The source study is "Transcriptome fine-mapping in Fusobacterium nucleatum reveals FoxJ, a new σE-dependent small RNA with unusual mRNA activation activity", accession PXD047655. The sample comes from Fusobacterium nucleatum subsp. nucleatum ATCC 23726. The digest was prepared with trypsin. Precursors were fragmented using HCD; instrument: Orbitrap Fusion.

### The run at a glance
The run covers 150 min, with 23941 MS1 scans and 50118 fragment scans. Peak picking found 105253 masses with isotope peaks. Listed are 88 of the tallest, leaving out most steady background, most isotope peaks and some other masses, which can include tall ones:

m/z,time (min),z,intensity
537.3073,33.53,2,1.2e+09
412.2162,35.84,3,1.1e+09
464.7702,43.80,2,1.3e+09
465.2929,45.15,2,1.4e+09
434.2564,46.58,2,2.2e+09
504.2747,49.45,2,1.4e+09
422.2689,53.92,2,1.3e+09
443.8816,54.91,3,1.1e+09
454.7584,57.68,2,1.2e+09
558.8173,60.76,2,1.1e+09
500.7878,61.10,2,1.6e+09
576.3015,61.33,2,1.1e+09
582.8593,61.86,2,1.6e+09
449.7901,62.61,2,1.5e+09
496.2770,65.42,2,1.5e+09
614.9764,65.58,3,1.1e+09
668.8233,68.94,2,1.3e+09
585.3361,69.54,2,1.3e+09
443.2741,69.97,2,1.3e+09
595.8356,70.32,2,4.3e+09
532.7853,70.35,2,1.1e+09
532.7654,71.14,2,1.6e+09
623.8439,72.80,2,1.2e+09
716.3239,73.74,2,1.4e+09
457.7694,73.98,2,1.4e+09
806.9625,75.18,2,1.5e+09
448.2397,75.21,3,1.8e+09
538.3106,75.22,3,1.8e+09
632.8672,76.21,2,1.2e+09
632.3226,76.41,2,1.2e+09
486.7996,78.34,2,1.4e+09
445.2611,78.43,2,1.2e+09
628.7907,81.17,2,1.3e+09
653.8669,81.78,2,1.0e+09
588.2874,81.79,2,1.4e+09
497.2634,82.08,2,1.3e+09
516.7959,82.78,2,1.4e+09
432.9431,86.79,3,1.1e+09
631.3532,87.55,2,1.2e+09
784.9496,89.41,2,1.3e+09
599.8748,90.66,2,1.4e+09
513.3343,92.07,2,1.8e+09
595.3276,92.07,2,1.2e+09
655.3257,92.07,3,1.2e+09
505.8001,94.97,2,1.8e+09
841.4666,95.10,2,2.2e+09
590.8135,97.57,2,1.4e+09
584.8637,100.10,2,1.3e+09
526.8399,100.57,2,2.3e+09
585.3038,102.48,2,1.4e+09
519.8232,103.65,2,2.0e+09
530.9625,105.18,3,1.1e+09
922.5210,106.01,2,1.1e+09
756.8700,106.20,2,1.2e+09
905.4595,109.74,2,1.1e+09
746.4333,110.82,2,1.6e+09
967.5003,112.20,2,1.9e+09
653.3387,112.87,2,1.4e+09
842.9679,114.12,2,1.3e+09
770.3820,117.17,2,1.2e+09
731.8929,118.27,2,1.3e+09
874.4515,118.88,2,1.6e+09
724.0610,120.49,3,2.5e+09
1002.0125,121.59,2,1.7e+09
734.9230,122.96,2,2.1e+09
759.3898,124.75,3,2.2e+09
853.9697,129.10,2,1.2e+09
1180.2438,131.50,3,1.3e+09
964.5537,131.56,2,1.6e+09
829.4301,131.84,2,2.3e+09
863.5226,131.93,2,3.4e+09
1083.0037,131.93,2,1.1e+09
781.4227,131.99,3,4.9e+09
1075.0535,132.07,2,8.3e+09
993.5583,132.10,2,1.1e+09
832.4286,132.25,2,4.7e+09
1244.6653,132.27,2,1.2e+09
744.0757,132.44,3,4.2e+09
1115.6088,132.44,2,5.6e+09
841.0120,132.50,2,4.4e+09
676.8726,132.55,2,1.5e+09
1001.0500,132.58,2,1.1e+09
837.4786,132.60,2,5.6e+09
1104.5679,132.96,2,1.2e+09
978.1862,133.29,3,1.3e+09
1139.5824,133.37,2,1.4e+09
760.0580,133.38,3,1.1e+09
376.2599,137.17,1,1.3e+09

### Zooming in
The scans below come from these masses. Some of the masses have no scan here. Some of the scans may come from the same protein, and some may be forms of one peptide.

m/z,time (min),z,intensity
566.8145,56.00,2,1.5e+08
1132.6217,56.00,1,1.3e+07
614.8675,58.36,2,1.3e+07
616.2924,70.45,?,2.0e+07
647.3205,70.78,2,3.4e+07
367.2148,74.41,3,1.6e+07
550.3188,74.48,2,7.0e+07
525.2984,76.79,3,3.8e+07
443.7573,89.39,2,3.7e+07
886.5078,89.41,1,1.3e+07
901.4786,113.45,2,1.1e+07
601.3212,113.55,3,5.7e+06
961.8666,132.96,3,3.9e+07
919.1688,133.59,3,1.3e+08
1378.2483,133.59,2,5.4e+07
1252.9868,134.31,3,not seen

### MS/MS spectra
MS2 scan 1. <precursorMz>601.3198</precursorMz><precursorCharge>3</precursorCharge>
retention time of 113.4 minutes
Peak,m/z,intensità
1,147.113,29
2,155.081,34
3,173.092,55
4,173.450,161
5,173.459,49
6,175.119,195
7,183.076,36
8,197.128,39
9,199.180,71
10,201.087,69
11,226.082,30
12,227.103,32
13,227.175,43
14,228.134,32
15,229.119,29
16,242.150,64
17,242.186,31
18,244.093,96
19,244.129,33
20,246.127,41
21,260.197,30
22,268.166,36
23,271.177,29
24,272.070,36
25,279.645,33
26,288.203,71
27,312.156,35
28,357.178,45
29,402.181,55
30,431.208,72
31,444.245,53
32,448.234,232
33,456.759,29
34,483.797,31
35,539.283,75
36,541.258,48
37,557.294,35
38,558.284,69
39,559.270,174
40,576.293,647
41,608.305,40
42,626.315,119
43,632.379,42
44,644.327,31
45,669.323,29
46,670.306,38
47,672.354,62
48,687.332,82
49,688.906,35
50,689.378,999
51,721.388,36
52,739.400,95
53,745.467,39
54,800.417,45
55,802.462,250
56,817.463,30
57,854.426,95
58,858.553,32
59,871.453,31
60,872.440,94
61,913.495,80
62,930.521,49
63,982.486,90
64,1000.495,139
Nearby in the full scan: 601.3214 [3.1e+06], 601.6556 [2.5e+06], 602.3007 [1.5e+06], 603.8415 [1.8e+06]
ID: EAIKDSLDQILQC[Carbamidomethyl]IR (confidence 99%)
From: Cell shape-determining protein MreB (ppx2, D5RB70)
Assigned peaks:
mz,ion
175.119,y1
288.203,y2
448.234,y3
576.293,y4
689.378,y5
802.462,y6
930.521,y7
201.087,b2
557.294,b5
644.327,b6
872.440,b8
1000.495,b9
271.177,y2-NH3
431.208,y3-NH3
558.284,y4-H2O
559.270,y4-NH3
672.354,y5-NH3
913.495,y7-NH3
183.076,b2-H2O
539.283,b5-H2O
626.315,b6-H2O
739.400,b7-H2O
854.426,b8-H2O
982.486,b9-H2O
173.092,a2
199.180,internal-IL-CO
227.175,internal-IL
229.119,internal-LD
242.150,internal-QI
242.186,internal-IK
244.093,internal-DQ
244.129,internal-KD
357.178,internal-LDQ
402.181,internal-LQC[Carbamidomethyl]
444.245,internal-IKDS

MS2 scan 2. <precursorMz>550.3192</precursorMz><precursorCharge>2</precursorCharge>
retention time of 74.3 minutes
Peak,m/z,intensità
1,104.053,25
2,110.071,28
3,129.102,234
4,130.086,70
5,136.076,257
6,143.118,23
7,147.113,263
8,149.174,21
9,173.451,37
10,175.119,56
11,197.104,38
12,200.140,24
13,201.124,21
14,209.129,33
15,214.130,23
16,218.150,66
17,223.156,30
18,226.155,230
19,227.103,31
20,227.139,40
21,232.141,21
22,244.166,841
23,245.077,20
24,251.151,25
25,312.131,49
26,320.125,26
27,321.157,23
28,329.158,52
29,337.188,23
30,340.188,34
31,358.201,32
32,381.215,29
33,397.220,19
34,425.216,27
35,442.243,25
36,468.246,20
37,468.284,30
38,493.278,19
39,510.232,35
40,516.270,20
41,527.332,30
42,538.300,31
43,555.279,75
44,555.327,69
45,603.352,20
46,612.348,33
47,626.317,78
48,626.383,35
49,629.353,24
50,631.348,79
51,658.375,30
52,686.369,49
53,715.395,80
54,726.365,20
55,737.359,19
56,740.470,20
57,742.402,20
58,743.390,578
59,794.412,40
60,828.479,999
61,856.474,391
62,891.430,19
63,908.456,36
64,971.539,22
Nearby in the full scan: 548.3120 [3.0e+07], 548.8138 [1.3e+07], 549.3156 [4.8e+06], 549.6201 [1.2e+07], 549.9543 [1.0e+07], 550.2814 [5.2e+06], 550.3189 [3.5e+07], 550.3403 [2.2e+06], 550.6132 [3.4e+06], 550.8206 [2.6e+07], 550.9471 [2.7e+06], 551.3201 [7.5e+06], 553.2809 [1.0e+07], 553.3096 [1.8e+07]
ID: GRDLLMGLPK (confidence 99%)
From: Cell shape-determining protein MreB (ppx2, D5RB70)
Assigned peaks:
mz,ion
147.113,y1
244.166,y2
214.130,b2
329.158,b3
442.243,b4
555.327,b5
686.369,b6
743.390,b7
856.474,b8
129.102,y1-H2O
130.086,y1-NH3
227.139,y2-NH3
197.104,b2-NH3
312.131,b3-NH3
425.216,b4-NH3
538.300,b5-NH3
726.365,b7-NH3
527.332,a5
658.375,a6
715.395,a7
828.479,a8
104.053,immonium M
Probable second peptide in the scan: KPEIYYNIASSYAK (3+), giving y2 218.150, b2 226.155, y3 381.215, y4 468.246, b4 468.284, y5 555.279, y6 626.317, b5 631.348, b6 794.412, b7 908.456

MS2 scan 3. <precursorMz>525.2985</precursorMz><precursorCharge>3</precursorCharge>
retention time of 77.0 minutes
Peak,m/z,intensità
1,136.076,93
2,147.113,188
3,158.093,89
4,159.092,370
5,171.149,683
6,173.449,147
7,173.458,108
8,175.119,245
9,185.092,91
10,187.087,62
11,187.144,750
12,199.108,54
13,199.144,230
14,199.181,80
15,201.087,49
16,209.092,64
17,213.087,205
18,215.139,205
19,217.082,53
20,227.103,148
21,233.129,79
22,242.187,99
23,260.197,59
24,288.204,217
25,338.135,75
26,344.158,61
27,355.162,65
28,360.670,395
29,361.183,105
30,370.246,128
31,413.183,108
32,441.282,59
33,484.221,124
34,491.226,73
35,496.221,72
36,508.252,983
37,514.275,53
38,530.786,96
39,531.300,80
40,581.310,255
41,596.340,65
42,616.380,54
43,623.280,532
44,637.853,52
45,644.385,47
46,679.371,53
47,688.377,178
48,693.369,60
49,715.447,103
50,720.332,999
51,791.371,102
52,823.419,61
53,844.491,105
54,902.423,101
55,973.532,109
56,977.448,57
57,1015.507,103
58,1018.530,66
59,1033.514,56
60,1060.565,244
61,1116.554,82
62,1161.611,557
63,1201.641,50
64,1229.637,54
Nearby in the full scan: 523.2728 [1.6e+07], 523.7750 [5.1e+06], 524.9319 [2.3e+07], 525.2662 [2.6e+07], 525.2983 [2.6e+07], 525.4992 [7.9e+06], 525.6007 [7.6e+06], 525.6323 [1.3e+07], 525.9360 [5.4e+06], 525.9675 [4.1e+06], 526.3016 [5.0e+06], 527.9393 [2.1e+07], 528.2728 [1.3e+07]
ID: VVTITSEEVREAIK (confidence 99%)
From: Cell shape-determining protein MreB (ppx2, D5RB70)
Assigned peaks:
mz,ion
147.113,y1
260.197,y2
616.380,y5
715.447,y6
844.491,y7
973.532,y8
1060.565,y9
530.786,y9(2+)
1161.611,y10
581.310,y10(2+)
637.853,y11(2+)
688.377,y12(2+)
199.144,b2
679.371,y12-H2O(2+)
171.149,a2
Probable second peptide in the scan: LKQPEWAPDFGER (3+), giving y1 175.119, b2 242.187, y3 361.183, b3 370.246, y4 508.252, b5 596.340, y5 623.280, y6 720.332, y7 791.371, y8 977.448

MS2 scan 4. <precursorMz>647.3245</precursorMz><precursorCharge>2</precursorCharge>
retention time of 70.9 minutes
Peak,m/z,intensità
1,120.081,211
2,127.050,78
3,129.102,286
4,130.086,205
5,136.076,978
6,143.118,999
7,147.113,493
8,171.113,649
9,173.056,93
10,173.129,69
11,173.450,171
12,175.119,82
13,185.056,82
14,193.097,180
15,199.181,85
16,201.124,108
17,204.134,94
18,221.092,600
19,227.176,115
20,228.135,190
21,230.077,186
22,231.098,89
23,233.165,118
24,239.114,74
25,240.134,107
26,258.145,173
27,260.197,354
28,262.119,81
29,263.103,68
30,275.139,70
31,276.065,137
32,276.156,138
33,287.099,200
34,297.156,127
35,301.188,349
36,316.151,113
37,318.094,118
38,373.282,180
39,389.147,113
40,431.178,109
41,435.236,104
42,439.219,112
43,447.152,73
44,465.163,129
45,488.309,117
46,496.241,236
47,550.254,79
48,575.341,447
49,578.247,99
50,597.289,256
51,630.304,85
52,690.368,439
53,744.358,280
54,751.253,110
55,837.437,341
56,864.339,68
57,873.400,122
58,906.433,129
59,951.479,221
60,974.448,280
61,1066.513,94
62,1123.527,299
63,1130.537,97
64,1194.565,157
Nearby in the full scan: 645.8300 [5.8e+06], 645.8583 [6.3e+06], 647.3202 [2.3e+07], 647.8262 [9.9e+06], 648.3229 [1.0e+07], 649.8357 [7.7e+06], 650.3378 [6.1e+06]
ID: VAGN[Deamidated]NFDSDIIK (confidence 90%)
From: Cell shape-determining protein MreB (ppx2, D5RB70)
Assigned peaks:
mz,ion
147.113,y1
260.197,y2
373.282,y3
488.309,y4
575.341,y5
690.368,y6
837.437,y7
951.479,y8
1066.513,y9
1123.527,y10
1194.565,y11
171.113,b2
228.135,b3
129.102,y1-H2O
130.086,y1-NH3
143.118,a2
173.056,internal-GN[Deamidated]
199.181,internal-II-CO
227.176,internal-II
230.077,internal-N[Deamidated]N
262.119,internal-NF
263.103,internal-FD
287.099,internal-GN[Deamidated]N
316.151,internal-SDI
318.094,internal-DSD
431.178,internal-DSDI
465.163,internal-FDSD
120.081,immonium F

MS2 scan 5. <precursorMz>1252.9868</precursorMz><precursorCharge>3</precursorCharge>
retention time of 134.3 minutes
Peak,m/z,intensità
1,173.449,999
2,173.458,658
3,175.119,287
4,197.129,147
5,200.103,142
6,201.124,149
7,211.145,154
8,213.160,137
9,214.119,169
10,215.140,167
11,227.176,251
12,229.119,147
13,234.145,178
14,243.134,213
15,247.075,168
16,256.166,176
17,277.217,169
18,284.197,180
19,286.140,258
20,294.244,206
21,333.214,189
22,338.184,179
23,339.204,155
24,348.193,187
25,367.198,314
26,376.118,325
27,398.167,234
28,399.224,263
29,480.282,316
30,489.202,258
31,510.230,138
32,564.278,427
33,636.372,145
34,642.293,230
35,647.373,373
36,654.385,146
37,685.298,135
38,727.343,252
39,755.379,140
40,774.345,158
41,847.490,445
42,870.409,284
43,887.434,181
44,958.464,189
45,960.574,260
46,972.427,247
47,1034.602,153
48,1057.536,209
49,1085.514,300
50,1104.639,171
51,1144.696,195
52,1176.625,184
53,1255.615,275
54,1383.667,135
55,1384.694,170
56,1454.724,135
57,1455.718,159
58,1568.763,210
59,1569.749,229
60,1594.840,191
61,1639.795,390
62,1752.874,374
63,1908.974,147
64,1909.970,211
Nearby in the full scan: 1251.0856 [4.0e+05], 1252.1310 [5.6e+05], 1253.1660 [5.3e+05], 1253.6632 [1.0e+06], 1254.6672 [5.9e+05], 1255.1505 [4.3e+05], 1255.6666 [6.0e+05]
ID: AAALGSGMDIAVPEGNMIIDIGGGSTDVAIISLGGTVVSK (confidence 90%)
From: Cell shape-determining protein MreB (ppx2, D5RB70)
Assigned peaks:
mz,ion
234.145,y2
333.214,y3
647.373,y7
847.490,y9
960.574,y10
1144.696,y12
214.119,b3
774.345,b9
887.434,b10
958.464,b11
1057.536,b12

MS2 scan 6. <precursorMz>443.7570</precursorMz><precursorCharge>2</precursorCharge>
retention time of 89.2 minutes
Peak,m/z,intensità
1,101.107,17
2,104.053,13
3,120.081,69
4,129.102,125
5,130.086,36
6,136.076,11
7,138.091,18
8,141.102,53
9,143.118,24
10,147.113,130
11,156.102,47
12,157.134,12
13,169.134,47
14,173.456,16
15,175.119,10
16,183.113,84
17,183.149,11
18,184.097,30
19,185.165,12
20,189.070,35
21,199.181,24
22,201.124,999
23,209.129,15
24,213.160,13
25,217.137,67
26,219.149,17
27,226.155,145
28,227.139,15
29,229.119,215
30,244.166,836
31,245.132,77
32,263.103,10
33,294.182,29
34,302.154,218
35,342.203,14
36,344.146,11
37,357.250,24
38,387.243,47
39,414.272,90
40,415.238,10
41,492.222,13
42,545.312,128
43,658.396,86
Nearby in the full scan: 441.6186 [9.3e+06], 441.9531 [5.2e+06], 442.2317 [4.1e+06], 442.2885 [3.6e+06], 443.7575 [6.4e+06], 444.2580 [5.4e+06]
Against scan 2, the neutral mass is about 213.12 Da lighter. Shared peaks include scan 2's y1 and y2. Moved by the same mass: that scan's b4 to 229.119 (b2 here), b5 to 342.203 (b3 here).
ID: DLLMGLPK (confidence 99%)
From: Cell shape-determining protein MreB (ppx2, D5RB70)
Assigned peaks:
mz,ion
147.113,y1
244.166,y2
357.250,y3
414.272,y4
545.312,y5
658.396,y6
229.119,b2
342.203,b3
129.102,y1-H2O
130.086,y1-NH3
226.155,y2-H2O
227.139,y2-NH3
201.124,a2
189.070,internal-MG
217.137,internal-LM-CO
245.132,internal-LM
302.154,internal-LMG
415.238,internal-LLMG
101.107,immonium K
104.053,immonium M

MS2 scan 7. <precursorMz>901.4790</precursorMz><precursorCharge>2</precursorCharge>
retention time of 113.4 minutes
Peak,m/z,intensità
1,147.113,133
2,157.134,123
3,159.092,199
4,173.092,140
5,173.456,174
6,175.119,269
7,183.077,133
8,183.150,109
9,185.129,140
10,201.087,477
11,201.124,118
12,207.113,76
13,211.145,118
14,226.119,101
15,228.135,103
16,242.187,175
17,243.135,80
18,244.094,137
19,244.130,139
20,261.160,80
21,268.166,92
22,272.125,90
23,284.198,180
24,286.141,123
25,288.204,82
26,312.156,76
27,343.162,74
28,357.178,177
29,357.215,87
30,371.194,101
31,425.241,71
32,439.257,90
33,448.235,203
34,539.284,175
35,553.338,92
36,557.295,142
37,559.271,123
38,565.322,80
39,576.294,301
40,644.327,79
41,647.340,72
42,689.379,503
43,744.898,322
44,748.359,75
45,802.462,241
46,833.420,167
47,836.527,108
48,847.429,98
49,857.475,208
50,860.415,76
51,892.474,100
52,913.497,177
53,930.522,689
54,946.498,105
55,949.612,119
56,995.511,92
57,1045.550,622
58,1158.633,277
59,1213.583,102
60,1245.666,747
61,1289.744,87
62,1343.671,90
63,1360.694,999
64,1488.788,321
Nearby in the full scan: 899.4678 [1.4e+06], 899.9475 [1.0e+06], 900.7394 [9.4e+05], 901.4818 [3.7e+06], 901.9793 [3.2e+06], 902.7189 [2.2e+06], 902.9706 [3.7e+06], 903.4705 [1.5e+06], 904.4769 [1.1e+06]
Same neutral mass as scan 1, in a different charge state and at about the same time. Shared peaks include scan 1's b6, y1, y2, y3, y4, y5, y6 and y7.
ID: EAIKDSLDQILQC[Carbamidomethyl]IR (confidence 99%)
From: Cell shape-determining protein MreB (ppx2, D5RB70)
Assigned peaks:
mz,ion
175.119,y1
288.204,y2
448.235,y3
576.294,y4
689.379,y5
802.462,y6
930.522,y7
1045.550,y8
1158.633,y9
1245.666,y10
1360.694,y11
1488.788,y12
744.898,y12(2+)
201.087,b2
557.295,b5
644.327,b6
559.271,y4-NH3
913.497,y7-NH3
1343.671,y11-NH3
183.077,b2-H2O
425.241,b4-NH3
539.284,b5-H2O
173.092,a2
892.474,precursor-H2O(2+)
157.134,internal-AI-CO
185.129,internal-AI
201.124,internal-SL
242.187,internal-IK
244.094,internal-DQ
244.130,internal-KD
357.178,internal-LDQ
357.215,internal-IKD

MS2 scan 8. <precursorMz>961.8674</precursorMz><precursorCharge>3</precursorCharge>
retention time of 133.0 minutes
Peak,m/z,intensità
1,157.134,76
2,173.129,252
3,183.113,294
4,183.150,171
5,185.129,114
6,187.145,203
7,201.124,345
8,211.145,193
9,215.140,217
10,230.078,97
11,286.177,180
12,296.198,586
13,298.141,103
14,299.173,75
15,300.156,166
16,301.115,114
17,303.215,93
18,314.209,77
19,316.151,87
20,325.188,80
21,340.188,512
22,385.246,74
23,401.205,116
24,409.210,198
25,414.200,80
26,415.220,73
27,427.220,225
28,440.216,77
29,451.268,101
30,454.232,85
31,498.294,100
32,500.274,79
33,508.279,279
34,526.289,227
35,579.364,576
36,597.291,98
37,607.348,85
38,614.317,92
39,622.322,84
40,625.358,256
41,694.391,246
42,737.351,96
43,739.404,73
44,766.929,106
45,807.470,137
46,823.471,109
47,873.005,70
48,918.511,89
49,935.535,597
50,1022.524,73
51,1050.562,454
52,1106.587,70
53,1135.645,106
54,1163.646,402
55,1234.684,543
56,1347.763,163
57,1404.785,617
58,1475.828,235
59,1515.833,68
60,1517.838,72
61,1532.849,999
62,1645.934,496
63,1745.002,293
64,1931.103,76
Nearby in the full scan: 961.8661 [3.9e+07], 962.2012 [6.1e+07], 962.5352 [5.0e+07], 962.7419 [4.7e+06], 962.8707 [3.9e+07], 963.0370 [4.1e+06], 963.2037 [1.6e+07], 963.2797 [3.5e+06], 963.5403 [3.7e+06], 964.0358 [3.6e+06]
ID: VTLADNPLESVVIGAGLALDQIDYLRK (confidence 99%)
From: Cell shape-determining protein MreB (ppx2, D5RB70)
Assigned peaks:
mz,ion
303.215,y2
579.364,y4
694.391,y5
807.470,y6
935.535,y7
1050.562,y8
1163.646,y9
1234.684,y10
1347.763,y11
1404.785,y12
1475.828,y13
1532.849,y14
766.929,y14(2+)
1645.934,y15
823.471,y15(2+)
1745.002,y16
873.005,y16(2+)
1931.103,y18
1135.645,y21(2+)
201.124,b2
314.209,b3
385.246,b4
500.274,b5
614.317,b6
918.511,y7-NH3
1515.833,y14-NH3
183.113,b2-H2O
296.198,b3-H2O
597.291,b6-NH3
1022.524,b10-H2O
173.129,a2
157.134,internal-LA-CO
183.150,internal-PL-CO
185.129,internal-LA
187.145,internal-TL-CO
211.145,internal-PL
215.140,internal-TL
230.078,internal-DN
286.177,internal-TLA
298.141,internal-ESV-H2O
299.173,internal-IGAG
300.156,internal-LAD
301.115,internal-ADN
316.151,internal-ESV
325.188,internal-NPL
340.188,internal-PLE
401.205,internal-TLAD
414.200,internal-LADN
415.220,internal-ESVV
427.220,internal-PLES
440.216,internal-DNPL
454.232,internal-NPLE
526.289,internal-PLESV
625.358,internal-PLESVV

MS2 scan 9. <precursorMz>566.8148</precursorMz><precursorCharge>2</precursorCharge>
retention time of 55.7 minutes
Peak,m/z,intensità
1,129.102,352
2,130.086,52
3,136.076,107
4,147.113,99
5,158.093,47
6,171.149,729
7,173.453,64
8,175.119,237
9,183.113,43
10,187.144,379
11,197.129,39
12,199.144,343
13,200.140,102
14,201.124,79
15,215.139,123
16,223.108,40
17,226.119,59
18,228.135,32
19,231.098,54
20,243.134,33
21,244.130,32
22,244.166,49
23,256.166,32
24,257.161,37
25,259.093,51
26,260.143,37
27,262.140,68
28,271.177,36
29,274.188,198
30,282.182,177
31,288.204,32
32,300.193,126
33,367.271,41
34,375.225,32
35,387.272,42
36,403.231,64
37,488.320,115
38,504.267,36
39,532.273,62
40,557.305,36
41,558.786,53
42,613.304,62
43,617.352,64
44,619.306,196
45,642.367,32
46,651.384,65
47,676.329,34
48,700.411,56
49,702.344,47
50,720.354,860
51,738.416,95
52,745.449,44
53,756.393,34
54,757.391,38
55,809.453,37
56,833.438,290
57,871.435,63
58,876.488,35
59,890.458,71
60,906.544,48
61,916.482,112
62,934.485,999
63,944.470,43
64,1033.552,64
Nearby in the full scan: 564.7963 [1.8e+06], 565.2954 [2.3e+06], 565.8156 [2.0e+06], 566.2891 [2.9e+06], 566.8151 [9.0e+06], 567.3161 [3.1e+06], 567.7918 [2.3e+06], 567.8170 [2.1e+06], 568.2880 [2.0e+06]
Relative to scan 3, the neutral mass is about 441.26 Da lighter. Shared peaks include scan 3's b2. Shifted by that mass: that scan's y5 to 175.119 (y1 here), y6 to 274.188 (y2 here), y7 to 403.231 (y3 here), y8 to 532.273 (y4 here), y9 to 619.306 (y5 here).
ID: VVTITSEEVR (confidence 99%)
From: Cell shape-determining protein MreB (ppx2, D5RB70)
Assigned peaks:
mz,ion
175.119,y1
274.188,y2
403.231,y3
532.273,y4
619.306,y5
720.354,y6
833.438,y7
934.485,y8
1033.552,y9
199.144,b2
300.193,b3
158.093,y1-NH3
257.161,y2-NH3
702.344,y6-H2O
916.482,y8-H2O
282.182,b3-H2O
171.149,a2
183.113,internal-VT-H2O
187.144,internal-TI-CO
197.129,internal-TI-H2O
201.124,internal-VT
215.139,internal-TI
Probable second peptide in the scan: EEMKIEIDK (2+), giving y1 147.113, b2 259.093, y2 262.140, y3 375.225, y4 504.267, y5 617.352, y6 745.449, y7 876.488

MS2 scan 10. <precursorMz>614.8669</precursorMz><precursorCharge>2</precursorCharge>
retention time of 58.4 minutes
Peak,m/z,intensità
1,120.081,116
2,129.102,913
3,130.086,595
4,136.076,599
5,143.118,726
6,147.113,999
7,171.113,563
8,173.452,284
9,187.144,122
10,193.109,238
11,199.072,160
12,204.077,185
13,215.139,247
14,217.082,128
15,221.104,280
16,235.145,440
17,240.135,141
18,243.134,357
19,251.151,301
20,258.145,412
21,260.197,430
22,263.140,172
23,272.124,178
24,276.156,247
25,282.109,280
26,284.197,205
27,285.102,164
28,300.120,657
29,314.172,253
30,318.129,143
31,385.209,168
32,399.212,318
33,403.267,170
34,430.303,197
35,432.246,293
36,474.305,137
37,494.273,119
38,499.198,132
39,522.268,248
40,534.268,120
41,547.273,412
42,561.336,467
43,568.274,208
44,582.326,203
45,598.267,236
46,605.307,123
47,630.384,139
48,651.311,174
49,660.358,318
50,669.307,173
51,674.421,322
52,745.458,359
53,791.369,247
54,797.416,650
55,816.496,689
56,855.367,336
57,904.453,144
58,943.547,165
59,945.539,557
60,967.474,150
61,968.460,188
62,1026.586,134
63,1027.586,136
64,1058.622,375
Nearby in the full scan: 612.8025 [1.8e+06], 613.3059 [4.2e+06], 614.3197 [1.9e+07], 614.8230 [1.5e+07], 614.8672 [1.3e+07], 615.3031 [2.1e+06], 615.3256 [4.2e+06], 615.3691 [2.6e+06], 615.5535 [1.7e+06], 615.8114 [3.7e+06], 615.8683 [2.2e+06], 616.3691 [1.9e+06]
ID: AVLEAAISAGAKK (confidence 99%)
From: Cell shape-determining protein MreB (ppx2, D5RB70)
Assigned peaks:
mz,ion
147.113,y1
403.267,y4
474.305,y5
561.336,y6
674.421,y7
745.458,y8
816.496,y9
945.539,y10
1058.622,y11
171.113,b2
284.197,b3
129.102,y1-H2O
130.086,y1-NH3
143.118,a2
272.124,internal-EAA
314.172,internal-LEA
385.209,internal-LEAA
Probable second peptide in the scan: HM[Oxidation]DVVAEGIIK (2+), giving y2 260.197, b2 285.102, y4 430.303, b4 499.198, b5 598.267, y6 630.384, b6 669.307, b8 855.367, y9 943.547

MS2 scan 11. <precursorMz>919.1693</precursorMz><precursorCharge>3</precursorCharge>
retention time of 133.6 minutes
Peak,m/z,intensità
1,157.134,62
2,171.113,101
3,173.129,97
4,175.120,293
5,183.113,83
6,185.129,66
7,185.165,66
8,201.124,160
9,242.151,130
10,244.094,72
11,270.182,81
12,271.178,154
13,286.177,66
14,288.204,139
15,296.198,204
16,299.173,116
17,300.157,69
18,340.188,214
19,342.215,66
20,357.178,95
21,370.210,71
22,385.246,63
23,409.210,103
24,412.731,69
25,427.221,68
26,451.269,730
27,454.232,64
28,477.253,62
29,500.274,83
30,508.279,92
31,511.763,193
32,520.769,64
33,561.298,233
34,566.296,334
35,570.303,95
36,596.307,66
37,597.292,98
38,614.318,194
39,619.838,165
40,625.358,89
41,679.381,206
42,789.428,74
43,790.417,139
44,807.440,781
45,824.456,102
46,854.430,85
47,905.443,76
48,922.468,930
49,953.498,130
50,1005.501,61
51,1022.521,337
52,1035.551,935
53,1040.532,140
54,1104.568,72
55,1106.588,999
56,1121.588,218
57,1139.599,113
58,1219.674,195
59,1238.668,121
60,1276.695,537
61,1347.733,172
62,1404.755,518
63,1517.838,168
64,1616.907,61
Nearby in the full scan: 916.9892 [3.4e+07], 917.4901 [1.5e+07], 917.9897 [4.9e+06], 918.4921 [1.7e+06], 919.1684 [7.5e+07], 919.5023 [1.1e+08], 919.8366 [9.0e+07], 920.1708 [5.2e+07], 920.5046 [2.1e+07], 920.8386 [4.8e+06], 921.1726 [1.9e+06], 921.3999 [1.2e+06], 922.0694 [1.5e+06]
Against scan 8, the neutral mass is about 128.09 Da lighter. Recurring here: scan 8's b2, b4, b5 and b6. Moved by the same mass: scan 8's y2 to 175.120 (y1 here), y4 to 451.269 (y3 here), y5 to 566.296 (y4 here), y6 to 679.381 (y5 here), y7 to 807.440 (y6 here).
ID: VTLADNPLESVVIGAGLALDQIDYLR (confidence 99%)
From: Cell shape-determining protein MreB (ppx2, D5RB70)
Assigned peaks:
mz,ion
175.120,y1
288.204,y2
451.269,y3
566.296,y4
679.381,y5
807.440,y6
922.468,y7
1035.551,y8
1106.588,y9
1219.674,y10
1276.695,y11
1347.733,y12
1404.755,y13
1517.838,y14
1616.907,y15
201.124,b2
385.246,b4
500.274,b5
614.318,b6
824.456,b8
953.498,b9
1040.532,b10
1139.599,b11
1238.668,b12
271.178,y2-NH3
789.428,y6-H2O
790.417,y6-NH3
905.443,y7-NH3
183.113,b2-H2O
296.198,b3-H2O
596.307,b6-H2O
597.292,b6-NH3
1022.521,b10-H2O
1121.588,b11-H2O
173.129,a2
157.134,internal-LA-CO
171.113,internal-IG
185.129,internal-LA
242.151,internal-QI
244.094,internal-DQ
270.182,internal-VIG
286.177,internal-TLA
299.173,internal-IGAG
300.157,internal-LAD
340.188,internal-PLE
357.178,internal-LDQ
427.221,internal-PLES
454.232,internal-NPLE
625.358,internal-PLESVV

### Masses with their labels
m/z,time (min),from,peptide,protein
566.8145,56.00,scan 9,VVTITSEEVR,ppx2
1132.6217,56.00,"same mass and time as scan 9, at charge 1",VVTITSEEVR,ppx2
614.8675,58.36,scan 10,AVLEAAISAGAKK,ppx2
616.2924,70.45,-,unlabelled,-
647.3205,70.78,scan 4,VAGN[Deamidated]NFDSDIIK,ppx2
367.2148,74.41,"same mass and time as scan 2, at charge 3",GRDLLMGLPK,ppx2
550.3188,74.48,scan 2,GRDLLMGLPK,ppx2
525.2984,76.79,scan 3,VVTITSEEVREAIK,ppx2
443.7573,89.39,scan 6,DLLMGLPK,ppx2
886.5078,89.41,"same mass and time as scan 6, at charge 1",DLLMGLPK,ppx2
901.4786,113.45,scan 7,EAIKDSLDQILQC[Carbamidomethyl]IR,ppx2
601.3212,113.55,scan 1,EAIKDSLDQILQC[Carbamidomethyl]IR,ppx2
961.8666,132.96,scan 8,VTLADNPLESVVIGAGLALDQIDYLRK,ppx2
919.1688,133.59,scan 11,VTLADNPLESVVIGAGLALDQIDYLR,ppx2
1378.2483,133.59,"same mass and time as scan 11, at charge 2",VTLADNPLESVVIGAGLALDQIDYLR,ppx2
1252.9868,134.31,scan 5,AAALGSGMDIAVPEGNMIIDIGGGSTDVAIISLGGTVVSK,ppx2

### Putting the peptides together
- Scans 1, 2, 3, 4, 5, 6, 7, 8, 9, 10 and 11: 10 peptides of Cell shape-determining protein MreB (ppx2, D5RB70). These scans cover residues 120-132, 141-180, 184-195, 233-267 and 310-336 of its 342 residues.